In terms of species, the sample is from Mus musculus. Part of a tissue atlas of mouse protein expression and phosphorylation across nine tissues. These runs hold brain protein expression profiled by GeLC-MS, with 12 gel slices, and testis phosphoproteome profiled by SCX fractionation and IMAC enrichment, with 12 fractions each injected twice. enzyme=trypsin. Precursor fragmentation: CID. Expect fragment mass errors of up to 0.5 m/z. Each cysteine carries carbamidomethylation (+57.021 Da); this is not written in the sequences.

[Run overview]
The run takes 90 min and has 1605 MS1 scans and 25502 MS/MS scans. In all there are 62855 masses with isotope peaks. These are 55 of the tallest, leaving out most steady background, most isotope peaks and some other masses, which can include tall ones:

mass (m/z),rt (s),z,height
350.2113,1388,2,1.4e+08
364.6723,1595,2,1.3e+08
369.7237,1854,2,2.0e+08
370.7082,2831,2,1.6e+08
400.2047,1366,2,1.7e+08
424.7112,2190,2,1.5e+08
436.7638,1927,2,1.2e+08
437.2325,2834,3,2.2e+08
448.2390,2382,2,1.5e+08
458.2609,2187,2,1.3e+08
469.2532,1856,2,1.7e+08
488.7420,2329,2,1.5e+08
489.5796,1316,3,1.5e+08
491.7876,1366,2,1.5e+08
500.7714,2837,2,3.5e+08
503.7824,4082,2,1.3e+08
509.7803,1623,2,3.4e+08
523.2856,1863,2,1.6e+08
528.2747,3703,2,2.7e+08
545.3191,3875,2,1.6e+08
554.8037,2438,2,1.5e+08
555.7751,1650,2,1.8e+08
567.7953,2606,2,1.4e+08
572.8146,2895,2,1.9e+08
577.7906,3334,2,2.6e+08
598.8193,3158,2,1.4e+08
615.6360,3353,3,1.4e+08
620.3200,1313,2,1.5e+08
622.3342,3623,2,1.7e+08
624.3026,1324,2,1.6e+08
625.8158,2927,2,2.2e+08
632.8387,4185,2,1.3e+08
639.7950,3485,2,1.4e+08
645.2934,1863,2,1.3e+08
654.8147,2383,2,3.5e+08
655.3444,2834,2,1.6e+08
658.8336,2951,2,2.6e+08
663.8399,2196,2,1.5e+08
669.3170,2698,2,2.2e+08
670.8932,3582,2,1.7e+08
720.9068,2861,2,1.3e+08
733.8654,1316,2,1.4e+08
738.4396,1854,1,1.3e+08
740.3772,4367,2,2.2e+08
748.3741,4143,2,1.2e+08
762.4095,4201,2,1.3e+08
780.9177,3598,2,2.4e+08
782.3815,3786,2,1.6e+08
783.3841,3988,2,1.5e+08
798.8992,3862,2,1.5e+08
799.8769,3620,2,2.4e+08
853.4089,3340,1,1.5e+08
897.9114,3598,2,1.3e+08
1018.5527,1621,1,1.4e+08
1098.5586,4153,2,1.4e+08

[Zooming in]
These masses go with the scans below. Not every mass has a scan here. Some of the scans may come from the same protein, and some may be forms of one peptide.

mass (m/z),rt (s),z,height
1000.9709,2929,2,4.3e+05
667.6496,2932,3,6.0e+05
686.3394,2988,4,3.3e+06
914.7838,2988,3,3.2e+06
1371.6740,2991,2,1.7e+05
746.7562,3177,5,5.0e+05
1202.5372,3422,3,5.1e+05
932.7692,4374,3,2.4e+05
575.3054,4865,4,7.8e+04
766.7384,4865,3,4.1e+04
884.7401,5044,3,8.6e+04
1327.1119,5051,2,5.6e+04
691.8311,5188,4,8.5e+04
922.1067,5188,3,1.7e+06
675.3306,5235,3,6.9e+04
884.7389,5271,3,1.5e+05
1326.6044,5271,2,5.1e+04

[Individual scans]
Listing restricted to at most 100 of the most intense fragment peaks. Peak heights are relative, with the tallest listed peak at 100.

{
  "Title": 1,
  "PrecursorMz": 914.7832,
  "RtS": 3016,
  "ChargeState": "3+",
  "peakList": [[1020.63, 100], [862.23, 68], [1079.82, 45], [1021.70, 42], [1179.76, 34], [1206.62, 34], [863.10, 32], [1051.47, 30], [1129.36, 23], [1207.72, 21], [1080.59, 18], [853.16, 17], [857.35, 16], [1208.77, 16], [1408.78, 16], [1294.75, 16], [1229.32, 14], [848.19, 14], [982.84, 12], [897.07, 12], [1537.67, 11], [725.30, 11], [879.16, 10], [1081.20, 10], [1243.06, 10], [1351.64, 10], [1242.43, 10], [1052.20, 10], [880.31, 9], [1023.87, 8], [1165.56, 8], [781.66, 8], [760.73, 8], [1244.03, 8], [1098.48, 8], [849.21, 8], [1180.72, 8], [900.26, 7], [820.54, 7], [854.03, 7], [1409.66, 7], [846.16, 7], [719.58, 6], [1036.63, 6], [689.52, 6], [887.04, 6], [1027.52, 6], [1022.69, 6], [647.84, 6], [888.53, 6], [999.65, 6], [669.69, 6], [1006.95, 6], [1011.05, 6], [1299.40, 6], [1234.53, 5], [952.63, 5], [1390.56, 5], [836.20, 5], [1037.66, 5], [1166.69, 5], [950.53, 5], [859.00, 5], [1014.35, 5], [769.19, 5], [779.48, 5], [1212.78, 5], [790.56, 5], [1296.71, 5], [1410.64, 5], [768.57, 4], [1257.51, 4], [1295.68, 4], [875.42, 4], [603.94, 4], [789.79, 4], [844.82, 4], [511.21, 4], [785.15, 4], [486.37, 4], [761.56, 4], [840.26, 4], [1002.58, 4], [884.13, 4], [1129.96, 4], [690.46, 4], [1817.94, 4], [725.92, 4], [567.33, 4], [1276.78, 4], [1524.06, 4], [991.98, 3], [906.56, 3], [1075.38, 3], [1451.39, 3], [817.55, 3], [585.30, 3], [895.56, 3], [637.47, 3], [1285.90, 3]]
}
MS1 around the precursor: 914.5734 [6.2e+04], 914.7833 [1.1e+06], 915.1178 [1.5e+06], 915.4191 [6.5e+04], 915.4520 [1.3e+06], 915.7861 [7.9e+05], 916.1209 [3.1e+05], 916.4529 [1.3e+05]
Leading candidate: GVEVTVGHEQEEGGKWPYAGTAEAIK
Assignment confidence: confident, 99%
Identified fragments:
b5: 486.37
b6: 585.30
y7: 689.52
y7 13C: 690.46
y14^2: 725.30
b15^2: 769.19
b8: 779.48
b16-18^2: 853.16
b16^2: 862.23
y9-17: 906.56
y18^2: 982.84
y10-18: 1002.58
y10: 1020.63
y10 13C: 1021.70
b10: 1036.63
b10 13C: 1037.66
y19^2: 1051.47
y20^2: 1079.82
y21^2: 1129.36
b11: 1165.56
b11 13C: 1166.69
y22^2: 1179.76
y11: 1206.62
y11 13C: 1207.72
y23^2: 1229.32
b24^2: 1242.43
b12: 1294.75
b12 13C: 1295.68
b13: 1351.64
b14: 1408.78
b14 13C: 1409.66

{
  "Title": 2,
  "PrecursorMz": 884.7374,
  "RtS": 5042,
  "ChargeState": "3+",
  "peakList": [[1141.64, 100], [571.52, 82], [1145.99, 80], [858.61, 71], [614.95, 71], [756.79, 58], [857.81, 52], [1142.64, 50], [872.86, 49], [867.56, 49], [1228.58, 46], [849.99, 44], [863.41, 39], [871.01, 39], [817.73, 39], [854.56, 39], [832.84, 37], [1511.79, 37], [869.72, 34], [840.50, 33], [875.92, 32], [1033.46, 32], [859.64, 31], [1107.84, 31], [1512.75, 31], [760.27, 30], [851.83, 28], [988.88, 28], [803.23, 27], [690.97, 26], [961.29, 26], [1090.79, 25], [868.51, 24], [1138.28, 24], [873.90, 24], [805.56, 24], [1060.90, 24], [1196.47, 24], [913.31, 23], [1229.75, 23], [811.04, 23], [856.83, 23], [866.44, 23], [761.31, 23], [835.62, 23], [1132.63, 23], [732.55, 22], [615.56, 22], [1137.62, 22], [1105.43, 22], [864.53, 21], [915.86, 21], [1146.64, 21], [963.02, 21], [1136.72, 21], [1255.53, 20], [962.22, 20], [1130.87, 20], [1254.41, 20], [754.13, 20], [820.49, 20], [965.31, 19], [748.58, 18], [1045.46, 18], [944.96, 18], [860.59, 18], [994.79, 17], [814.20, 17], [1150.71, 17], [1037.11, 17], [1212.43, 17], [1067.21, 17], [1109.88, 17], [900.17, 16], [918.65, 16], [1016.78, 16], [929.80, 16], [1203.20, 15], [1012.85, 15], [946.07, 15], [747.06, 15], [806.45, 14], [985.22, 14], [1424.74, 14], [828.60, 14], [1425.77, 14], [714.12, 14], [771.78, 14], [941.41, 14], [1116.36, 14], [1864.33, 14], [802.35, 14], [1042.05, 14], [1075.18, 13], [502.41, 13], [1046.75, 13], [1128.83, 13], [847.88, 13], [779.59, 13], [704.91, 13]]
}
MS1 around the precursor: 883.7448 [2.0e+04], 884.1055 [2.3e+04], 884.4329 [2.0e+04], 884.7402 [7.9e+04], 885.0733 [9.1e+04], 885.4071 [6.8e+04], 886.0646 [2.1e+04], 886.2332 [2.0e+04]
Leading candidate: MVMPSWFDLM(ox)GLSPDAPEDEAGIK
Assignment confidence: fairly confident, 85%
Identified fragments:
y11^2: 571.52
y12^2: 614.95
b6: 732.55
b13^2: 756.79
y8: 858.61
y8 13C: 859.64
y18^2: 961.29
b9: 1107.84
y11: 1141.64
y11 13C: 1142.64
y21^2: 1145.99
y12: 1228.58
y12 13C: 1229.75
b12: 1424.74
b12 13C: 1425.77
b13: 1511.79
b13 13C: 1512.75

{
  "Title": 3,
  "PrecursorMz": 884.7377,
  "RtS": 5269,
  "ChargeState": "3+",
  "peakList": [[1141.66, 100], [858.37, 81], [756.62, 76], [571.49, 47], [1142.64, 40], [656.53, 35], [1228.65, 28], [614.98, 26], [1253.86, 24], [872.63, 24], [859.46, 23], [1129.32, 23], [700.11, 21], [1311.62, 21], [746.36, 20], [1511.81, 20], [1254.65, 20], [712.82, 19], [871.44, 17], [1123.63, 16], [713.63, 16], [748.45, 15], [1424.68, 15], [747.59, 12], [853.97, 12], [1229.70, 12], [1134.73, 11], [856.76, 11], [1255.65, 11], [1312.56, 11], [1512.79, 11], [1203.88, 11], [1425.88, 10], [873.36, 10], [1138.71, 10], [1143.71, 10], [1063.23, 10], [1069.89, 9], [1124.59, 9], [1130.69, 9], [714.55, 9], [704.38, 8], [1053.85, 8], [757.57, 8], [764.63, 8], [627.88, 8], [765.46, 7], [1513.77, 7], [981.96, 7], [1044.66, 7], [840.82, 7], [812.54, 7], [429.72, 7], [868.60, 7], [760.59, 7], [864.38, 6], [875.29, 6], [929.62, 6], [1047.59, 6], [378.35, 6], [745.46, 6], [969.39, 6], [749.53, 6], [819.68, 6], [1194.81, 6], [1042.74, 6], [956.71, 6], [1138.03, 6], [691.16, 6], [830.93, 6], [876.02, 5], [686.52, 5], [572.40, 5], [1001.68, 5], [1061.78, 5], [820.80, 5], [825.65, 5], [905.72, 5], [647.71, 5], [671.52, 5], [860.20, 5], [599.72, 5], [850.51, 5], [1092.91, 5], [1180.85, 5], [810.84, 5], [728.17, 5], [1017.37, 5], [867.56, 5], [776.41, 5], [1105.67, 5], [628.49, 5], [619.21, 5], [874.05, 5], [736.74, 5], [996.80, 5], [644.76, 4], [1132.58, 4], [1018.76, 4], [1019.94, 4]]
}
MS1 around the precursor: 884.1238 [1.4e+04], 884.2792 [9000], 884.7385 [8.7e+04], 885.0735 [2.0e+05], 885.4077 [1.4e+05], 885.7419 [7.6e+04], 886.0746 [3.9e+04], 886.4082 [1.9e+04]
The same precursor as scan 2, but 4 min later. A modification may sit on another residue here, which would move the fragments between the two sites. The peaks in common include that scan's b12, b13, b13^2, y8, y11, y11^2, y12 and y12^2.
Leading candidate: M(ox)VMPSWFDLMGLSPDAPEDEAGIK
Assignment confidence: tentative, 50%
Other contenders: MVM(ox)PSWFDLMGLSPDAPEDEAGIK (tentative, 40%)
The peaks do not settle the modification site.
Identified fragments (first sequence):
b3: 378.35
y11^2: 571.49
y12^2: 614.98
b11^2: 656.53
y13^2: 671.52
y14^2: 700.11
b12^2: 712.82
b6: 748.45
b6 13C: 749.53
b13^2: 756.62
y8: 858.37
y8 13C: 859.46
y9: 929.62
y10: 1044.66
b9-18: 1105.67
b9: 1123.63
y21-18^2: 1129.32
y11: 1141.66
y11 13C: 1142.64
y22^2: 1203.88
y12: 1228.65
y12 13C: 1229.70
b23^2: 1253.86
b11: 1311.62
b11 13C: 1312.56
b12: 1424.68
b12 13C: 1425.88
b13: 1511.81
b13 13C: 1512.79

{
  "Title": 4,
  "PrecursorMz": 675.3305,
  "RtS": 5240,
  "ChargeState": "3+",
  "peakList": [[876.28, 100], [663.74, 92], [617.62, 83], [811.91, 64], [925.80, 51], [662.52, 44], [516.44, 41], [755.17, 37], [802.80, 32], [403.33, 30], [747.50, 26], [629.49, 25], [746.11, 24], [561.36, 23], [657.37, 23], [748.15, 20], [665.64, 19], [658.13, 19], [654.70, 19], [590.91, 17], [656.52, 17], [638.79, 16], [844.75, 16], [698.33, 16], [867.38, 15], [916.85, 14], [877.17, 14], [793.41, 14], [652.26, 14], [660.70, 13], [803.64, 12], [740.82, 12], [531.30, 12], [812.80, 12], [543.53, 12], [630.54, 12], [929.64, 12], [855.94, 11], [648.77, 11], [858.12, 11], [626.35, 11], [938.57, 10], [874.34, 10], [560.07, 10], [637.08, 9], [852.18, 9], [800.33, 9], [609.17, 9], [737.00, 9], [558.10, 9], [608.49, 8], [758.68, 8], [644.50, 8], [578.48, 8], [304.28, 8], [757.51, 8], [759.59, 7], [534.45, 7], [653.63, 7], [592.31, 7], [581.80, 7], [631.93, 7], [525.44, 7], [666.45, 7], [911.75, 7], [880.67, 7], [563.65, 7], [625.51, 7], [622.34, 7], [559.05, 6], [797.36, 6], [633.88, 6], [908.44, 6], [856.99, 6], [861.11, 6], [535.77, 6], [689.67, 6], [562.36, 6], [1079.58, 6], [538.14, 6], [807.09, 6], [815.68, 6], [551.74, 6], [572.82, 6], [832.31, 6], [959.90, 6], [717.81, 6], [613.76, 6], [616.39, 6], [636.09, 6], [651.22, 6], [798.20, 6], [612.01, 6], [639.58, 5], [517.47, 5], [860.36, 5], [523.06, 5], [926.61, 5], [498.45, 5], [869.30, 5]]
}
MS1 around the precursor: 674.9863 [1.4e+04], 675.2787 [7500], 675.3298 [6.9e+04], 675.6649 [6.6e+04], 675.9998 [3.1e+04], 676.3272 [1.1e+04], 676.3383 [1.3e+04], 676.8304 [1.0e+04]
Leading candidate: unidentified

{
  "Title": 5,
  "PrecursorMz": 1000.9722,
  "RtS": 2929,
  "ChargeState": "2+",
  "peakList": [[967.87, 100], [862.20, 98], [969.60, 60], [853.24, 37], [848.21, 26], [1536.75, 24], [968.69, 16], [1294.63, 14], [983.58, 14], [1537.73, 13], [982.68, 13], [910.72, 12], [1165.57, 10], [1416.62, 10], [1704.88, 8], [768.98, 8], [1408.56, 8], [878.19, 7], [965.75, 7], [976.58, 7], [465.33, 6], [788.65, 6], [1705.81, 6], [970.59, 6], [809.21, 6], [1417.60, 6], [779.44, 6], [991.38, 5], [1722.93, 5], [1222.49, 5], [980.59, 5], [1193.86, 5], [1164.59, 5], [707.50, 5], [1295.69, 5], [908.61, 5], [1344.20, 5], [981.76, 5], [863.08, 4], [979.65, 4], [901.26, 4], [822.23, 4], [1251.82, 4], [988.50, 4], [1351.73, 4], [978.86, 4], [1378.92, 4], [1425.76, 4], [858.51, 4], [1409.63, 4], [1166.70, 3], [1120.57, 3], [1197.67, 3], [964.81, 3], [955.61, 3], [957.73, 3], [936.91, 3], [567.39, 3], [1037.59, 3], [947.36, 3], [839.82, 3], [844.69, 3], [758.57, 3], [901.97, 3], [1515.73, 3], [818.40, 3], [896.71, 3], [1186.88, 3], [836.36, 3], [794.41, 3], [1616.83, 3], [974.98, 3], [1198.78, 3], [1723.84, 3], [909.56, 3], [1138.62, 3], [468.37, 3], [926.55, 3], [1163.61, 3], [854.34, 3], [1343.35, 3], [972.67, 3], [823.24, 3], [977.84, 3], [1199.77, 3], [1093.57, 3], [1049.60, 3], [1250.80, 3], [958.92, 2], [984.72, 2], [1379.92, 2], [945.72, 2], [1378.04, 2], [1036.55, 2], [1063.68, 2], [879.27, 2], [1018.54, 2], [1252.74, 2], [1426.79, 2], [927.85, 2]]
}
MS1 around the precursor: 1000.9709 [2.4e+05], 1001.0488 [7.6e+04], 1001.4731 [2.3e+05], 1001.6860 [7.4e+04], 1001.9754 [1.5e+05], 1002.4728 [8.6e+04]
Relative to scan 1, the neutral mass is about 741.40 Da lighter. The peaks in common include that scan's b8, b10, b11, b12, b13, b14 and b16^2. Shifted by that mass: scan 1's y11 to 465.33 (y3 here).
Leading candidate: GVEVTVGHEQEEGGKWPY
Assignment confidence: confident, 99%
Identified fragments:
y3: 465.33
b6-18: 567.39
y6: 707.50
b8: 779.44
y7-18: 818.40
y7: 836.36
b16^2: 862.20
b9: 908.61
b9 13C: 909.56
b17^2: 910.72
b10-18: 1018.54
b10: 1036.55
y9: 1093.57
b11: 1165.57
b11 13C: 1166.70
y10: 1222.49
b12: 1294.63
b12 13C: 1295.69
b13: 1351.73
b14: 1408.56
b14 13C: 1409.63
y12: 1416.62
y12 13C: 1417.60
y13: 1515.73
b15: 1536.75
b15 13C: 1537.73
y14: 1616.83
b16-18: 1704.88
b16: 1722.93
b16 13C: 1723.84

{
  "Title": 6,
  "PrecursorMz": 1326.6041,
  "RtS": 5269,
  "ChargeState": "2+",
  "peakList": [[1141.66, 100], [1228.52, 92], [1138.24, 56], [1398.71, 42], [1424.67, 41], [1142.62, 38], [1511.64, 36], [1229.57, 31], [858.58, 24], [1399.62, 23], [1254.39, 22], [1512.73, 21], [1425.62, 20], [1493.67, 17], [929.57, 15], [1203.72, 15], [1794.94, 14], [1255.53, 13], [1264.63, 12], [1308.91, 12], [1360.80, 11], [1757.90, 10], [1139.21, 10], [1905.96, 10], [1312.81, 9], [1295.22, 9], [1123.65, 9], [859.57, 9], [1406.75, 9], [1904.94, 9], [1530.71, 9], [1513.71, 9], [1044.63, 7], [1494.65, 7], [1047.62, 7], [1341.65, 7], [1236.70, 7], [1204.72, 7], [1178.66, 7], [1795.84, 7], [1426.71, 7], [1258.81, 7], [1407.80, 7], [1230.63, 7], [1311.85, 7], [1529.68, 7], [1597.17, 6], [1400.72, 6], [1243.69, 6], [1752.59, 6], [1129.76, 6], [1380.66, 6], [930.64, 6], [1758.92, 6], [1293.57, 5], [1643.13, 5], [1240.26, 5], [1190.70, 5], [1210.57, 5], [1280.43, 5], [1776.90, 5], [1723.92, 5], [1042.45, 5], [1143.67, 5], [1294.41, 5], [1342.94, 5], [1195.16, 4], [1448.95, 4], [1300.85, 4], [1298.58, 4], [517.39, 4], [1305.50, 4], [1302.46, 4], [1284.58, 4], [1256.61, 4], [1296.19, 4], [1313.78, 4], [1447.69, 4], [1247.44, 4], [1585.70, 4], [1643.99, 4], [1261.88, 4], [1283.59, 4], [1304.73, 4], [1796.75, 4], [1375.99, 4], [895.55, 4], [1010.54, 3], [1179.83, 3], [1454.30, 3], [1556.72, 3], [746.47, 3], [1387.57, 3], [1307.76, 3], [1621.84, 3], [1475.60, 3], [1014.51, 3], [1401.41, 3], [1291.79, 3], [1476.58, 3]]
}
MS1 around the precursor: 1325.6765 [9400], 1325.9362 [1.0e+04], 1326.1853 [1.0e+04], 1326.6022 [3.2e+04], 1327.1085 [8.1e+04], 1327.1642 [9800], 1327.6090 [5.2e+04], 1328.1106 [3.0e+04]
Same neutral mass as scan 2, in a different charge state, but 4 min later. A modification may sit on another residue here, which would move the fragments between the two sites. Recurring here: scan 2's b12, b13, y8, y11 and y12.
Leading candidate: M(ox)VMPSWFDLMGLSPDAPEDEAGIK
Assignment confidence: fairly confident, 90%
Other contenders: MVM(ox)PSWFDLMGLSPDAPEDEAGIK (doubtful, 10%)
The peaks do not settle the modification site.
Identified fragments (first sequence):
y5: 517.39
y8: 858.58
y8 13C: 859.57
b7: 895.55
y9: 929.57
y9 13C: 930.64
b8: 1010.54
y10: 1044.63
b9: 1123.65
y21^2: 1138.24
y11: 1141.66
y11 13C: 1142.62
y22^2: 1203.72
y12-18: 1210.57
y12: 1228.52
y12 13C: 1229.57
b10-18: 1236.70
b10: 1254.39
b10 13C: 1255.53
a11: 1283.59
b11-18: 1293.57
b11-18 13C: 1294.41
y13: 1341.65
y14-18: 1380.66
y14: 1398.71
y14 13C: 1399.62
b12-18: 1406.75
b12-18 13C: 1407.80
b12: 1424.67
b12 13C: 1425.62
b13-18: 1493.67
b13-18 13C: 1494.65
b13: 1511.64
b13 13C: 1512.73
y15: 1529.68
b15: 1723.92
y17: 1757.90
y17 13C: 1758.92
b16-18: 1776.90
b16: 1794.94
b16 13C: 1795.84
y18: 1904.94
y18 13C: 1905.96

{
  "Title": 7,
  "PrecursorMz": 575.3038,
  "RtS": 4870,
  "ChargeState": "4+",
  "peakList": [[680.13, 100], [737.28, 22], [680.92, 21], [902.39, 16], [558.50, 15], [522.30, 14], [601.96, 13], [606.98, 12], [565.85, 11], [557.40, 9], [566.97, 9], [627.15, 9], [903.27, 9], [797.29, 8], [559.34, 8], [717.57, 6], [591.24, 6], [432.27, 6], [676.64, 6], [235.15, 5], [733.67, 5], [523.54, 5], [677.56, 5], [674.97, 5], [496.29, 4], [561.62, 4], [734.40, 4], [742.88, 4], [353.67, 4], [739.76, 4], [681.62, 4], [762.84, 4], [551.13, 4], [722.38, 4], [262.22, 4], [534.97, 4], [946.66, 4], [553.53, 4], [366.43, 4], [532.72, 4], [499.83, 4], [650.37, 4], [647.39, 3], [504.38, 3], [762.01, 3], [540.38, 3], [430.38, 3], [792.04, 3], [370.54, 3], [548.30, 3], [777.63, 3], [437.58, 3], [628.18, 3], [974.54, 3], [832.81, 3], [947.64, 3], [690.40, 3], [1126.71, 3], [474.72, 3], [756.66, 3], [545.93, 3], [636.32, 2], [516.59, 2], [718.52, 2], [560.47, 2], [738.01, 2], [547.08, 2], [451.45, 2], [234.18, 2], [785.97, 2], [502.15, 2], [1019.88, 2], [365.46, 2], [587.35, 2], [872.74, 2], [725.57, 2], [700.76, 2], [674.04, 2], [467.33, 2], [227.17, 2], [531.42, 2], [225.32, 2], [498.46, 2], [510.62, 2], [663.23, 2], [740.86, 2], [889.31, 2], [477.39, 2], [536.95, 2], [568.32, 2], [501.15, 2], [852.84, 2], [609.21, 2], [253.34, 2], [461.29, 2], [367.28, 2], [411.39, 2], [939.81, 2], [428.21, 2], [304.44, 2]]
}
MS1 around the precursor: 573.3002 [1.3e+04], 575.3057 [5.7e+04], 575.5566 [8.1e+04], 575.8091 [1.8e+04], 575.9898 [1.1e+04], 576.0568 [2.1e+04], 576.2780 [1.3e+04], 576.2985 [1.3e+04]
Leading candidate: TCPHPLAGIVALSCWLPLHR
Assignment confidence: confident, 99%
Identified fragments:
b4: 496.29
y4: 522.30
y16^3: 601.96
b12-18^2: 606.98
y10^2: 627.15
y18^3: 680.13
y16^2: 902.39

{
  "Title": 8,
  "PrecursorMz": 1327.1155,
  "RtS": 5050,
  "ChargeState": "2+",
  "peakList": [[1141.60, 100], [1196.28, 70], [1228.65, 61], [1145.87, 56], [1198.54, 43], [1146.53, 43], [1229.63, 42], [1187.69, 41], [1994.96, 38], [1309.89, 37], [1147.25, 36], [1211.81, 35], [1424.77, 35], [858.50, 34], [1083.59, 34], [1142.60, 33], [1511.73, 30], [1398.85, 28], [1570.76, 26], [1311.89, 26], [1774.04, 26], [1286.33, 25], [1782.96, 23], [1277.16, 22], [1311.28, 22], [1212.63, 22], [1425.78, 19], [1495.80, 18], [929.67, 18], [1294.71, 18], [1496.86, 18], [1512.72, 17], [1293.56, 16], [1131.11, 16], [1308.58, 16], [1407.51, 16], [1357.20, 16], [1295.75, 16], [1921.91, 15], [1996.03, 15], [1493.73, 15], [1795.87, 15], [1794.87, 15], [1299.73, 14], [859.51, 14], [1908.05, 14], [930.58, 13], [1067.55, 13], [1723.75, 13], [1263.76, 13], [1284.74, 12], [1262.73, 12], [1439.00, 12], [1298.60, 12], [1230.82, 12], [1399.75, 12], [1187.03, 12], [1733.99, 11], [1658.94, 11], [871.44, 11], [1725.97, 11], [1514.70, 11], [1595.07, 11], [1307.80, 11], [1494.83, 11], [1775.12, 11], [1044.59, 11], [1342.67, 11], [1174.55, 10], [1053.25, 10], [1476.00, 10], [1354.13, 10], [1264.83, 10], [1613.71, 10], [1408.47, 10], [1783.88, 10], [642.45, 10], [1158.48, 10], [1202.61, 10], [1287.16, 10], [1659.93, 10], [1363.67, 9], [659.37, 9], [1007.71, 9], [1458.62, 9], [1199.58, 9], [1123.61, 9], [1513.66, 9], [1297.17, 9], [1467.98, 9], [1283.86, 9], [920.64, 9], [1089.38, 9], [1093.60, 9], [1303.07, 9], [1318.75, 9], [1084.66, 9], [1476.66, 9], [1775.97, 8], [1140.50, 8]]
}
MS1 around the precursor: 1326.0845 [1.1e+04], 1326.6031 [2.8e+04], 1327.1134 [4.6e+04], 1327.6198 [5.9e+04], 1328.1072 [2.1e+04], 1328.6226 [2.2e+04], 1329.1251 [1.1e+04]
Leading candidate: MVMPSWFDLM(ox)GLSPDAPEDEAGIK as its M+1 isotope
Assignment confidence: fairly confident, 90%
Identified fragments:
y8: 858.50
y8 13C: 859.51
y9: 929.67
y9 13C: 930.58
y10: 1044.59
y11-18: 1123.61
y11: 1141.60
y11 13C: 1142.60
y22^2: 1211.81
y12: 1228.65
y12 13C: 1229.63
b11-18: 1293.56
y14: 1398.85
y14 13C: 1399.75
b12: 1424.77
b12 13C: 1425.78
b13-18: 1493.73
b13-18 13C: 1494.83
b13: 1511.73
b13 13C: 1512.72
y16: 1658.94
y16 13C: 1659.93
b15: 1723.75
y17: 1774.04
y17 13C: 1775.12
b16: 1794.87
b16 13C: 1795.87

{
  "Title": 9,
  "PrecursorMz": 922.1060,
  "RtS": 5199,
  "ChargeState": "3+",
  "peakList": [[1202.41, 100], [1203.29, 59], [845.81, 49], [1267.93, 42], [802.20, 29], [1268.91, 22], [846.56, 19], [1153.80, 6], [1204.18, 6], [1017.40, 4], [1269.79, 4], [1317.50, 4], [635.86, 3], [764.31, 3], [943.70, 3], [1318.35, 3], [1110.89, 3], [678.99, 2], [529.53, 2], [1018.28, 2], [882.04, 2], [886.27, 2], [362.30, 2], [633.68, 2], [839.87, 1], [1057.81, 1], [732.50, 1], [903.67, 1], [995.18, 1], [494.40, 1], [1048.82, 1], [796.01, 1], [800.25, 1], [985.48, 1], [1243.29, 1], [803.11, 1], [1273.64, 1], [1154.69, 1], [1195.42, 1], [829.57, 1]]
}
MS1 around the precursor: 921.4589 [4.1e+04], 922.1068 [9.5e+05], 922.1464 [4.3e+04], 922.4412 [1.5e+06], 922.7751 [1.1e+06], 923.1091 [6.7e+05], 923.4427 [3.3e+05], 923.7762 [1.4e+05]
Leading candidate: MVMPSWFDLMGLSPDAPEDEAGIKK
Assignment confidence: confident, 99%
Identified fragments:
y10^2: 529.53
y13^2: 678.99
y15^2: 764.31
y22^3: 802.20
y23^3 or b15-18^2: 845.81
y17^2: 886.27
y18^2: 943.70
y19^2: 1017.40
y21^2: 1153.80
y22^2: 1202.41
y23^2: 1267.93
y24^2: 1317.50

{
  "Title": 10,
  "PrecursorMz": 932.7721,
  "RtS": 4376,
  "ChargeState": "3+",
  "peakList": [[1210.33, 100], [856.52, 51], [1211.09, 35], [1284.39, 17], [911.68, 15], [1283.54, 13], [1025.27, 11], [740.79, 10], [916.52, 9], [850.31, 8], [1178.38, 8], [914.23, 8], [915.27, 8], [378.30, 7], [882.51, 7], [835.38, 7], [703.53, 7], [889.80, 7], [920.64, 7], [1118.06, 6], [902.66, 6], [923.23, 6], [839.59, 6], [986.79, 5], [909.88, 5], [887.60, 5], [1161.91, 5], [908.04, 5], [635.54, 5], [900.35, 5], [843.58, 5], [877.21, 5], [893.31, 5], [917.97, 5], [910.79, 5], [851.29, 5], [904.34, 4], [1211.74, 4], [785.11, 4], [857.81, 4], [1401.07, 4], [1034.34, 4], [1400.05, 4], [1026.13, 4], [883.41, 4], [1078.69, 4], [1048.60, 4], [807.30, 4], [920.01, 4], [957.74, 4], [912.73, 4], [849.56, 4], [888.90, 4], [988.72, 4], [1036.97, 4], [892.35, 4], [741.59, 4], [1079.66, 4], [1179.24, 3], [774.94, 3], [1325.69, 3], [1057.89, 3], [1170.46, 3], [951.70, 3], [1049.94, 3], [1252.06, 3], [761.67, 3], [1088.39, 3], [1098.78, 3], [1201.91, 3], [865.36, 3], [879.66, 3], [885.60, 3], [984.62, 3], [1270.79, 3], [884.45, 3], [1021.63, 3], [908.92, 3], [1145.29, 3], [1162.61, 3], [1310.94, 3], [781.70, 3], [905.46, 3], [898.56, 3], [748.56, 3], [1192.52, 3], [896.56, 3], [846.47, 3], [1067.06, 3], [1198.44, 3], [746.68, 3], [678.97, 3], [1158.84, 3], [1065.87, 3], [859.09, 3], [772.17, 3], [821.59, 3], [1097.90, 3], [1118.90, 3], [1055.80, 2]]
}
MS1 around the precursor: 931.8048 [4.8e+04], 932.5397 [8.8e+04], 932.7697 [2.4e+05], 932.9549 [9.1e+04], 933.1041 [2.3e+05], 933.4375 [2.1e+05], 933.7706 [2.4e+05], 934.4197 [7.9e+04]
Leading candidate: MVM(ox)PSWFDLM(ox)GLSPDAPEDEAGIKK
Assignment confidence: fairly confident, 85%
Other contenders: M(ox)VMPSWFDLM(ox)GLSPDAPEDEAGIKK (doubtful, 15%)
The peaks do not settle the modification site.
Identified fragments (first sequence):
b3: 378.30
b6: 748.56
y23-18^3: 850.31
y23^3: 856.52
y8: 889.80
y9: 986.79
y19^2: 1025.27
y10: 1057.89
y22^2: 1210.33
b10: 1270.79
y23^2: 1283.54

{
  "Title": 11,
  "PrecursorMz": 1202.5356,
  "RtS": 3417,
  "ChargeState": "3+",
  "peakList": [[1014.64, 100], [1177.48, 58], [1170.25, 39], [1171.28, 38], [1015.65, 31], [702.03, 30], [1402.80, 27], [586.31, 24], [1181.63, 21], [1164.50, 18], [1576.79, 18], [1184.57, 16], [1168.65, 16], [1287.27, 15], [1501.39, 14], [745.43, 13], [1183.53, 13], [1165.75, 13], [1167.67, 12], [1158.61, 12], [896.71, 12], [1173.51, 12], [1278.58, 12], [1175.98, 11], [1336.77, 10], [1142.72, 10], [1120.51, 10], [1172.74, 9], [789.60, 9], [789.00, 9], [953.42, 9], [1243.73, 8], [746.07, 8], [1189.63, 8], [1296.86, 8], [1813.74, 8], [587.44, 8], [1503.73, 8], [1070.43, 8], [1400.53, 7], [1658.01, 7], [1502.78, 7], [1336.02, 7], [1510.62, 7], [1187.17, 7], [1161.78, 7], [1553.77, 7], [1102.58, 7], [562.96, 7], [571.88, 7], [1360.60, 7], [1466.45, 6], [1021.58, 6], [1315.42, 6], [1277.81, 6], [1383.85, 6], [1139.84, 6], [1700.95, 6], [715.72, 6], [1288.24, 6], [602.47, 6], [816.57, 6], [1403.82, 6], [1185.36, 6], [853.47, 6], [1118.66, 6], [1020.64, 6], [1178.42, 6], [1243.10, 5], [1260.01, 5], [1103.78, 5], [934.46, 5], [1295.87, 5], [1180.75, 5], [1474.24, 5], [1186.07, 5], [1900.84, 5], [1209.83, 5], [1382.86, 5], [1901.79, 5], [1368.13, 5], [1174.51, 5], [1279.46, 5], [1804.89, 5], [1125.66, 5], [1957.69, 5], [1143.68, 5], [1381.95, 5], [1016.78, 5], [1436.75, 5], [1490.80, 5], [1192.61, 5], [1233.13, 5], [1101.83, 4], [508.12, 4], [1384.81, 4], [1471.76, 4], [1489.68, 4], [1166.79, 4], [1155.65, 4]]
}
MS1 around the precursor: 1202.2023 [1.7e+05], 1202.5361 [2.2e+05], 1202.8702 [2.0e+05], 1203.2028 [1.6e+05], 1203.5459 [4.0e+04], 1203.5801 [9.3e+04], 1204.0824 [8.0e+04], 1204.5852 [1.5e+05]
Leading candidate: GGEELDGFEGEASSTSM(ox)ISGASSPYQPTTEPVSQR as its M+1 isotope
Assignment confidence: confident, 99%
Identified fragments:
y5: 586.31
y5 13C: 587.44
y12^2: 702.03
y13^2: 745.43
y14^2: 789.00
y7: 816.57
y17^2: 896.71
b9: 934.46
y18^2: 953.42
y9: 1014.64
y9 13C: 1015.65
b11: 1120.51
y10: 1142.72
y10 13C: 1143.68
y22^2: 1164.50
b12-18: 1173.51
b12-18 13C: 1174.51
y24^2: 1243.10
b13: 1278.58
b13 13C: 1279.46
b26-18^2: 1287.27
y12: 1402.80
y12 13C: 1403.82
y13-18: 1471.76
y28^2: 1474.24
y13: 1489.68
y13 13C: 1490.80
b30-18^2: 1501.39
y29^2: 1502.78
b16: 1553.77
y14: 1576.79
b18: 1813.74
b19: 1900.84
b19 13C: 1901.79

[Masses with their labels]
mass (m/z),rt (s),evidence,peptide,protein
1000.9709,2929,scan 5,GVEVTVGHEQEEGGKWPY,Gatd3
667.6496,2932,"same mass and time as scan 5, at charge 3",GVEVTVGHEQEEGGKWPY,Gatd3
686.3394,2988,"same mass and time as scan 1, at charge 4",GVEVTVGHEQEEGGKWPYAGTAEAIK,Gatd3
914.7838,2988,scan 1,GVEVTVGHEQEEGGKWPYAGTAEAIK,Gatd3
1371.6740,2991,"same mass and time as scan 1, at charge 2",GVEVTVGHEQEEGGKWPYAGTAEAIK,Gatd3
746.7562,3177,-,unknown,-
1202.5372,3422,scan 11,GGEELDGFEGEASSTSM(ox)ISGASSPYQPTTEPVSQR as its M+1 isotope,Cmtm4
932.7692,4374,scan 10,MVM(ox)PSWFDLM(ox)GLSPDAPEDEAGIKK (site uncertain),Lypla2
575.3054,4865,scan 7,TCPHPLAGIVALSCWLPLHR,Lypla2
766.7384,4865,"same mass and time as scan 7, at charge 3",TCPHPLAGIVALSCWLPLHR,Lypla2
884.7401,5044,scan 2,MVMPSWFDLM(ox)GLSPDAPEDEAGIK,Lypla2
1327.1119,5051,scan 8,MVMPSWFDLM(ox)GLSPDAPEDEAGIK as its M+1 isotope,Lypla2
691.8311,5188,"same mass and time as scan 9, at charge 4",MVMPSWFDLMGLSPDAPEDEAGIKK,Lypla2
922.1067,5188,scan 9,MVMPSWFDLMGLSPDAPEDEAGIKK,Lypla2
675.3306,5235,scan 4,unknown,-
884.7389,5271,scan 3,M(ox)VMPSWFDLMGLSPDAPEDEAGIK (site uncertain),Lypla2
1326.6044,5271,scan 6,M(ox)VMPSWFDLMGLSPDAPEDEAGIK (site uncertain),Lypla2

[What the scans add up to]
- Scans 1 and 5: 2 peptides of Glutamine amidotransferase-like class 1 domain-containing protein 3, mitochondrial (Gatd3, Q9D172). These scans cover residues 187-212 of its 266 residues.
- Scans 2, 3, 6, 7, 8, 9 and 10: 3 peptides of Acyl-protein thioesterase 2 (Lypla2, Q9WTL7). These scans cover residues 70-94 and 134-153 of its 231 residues.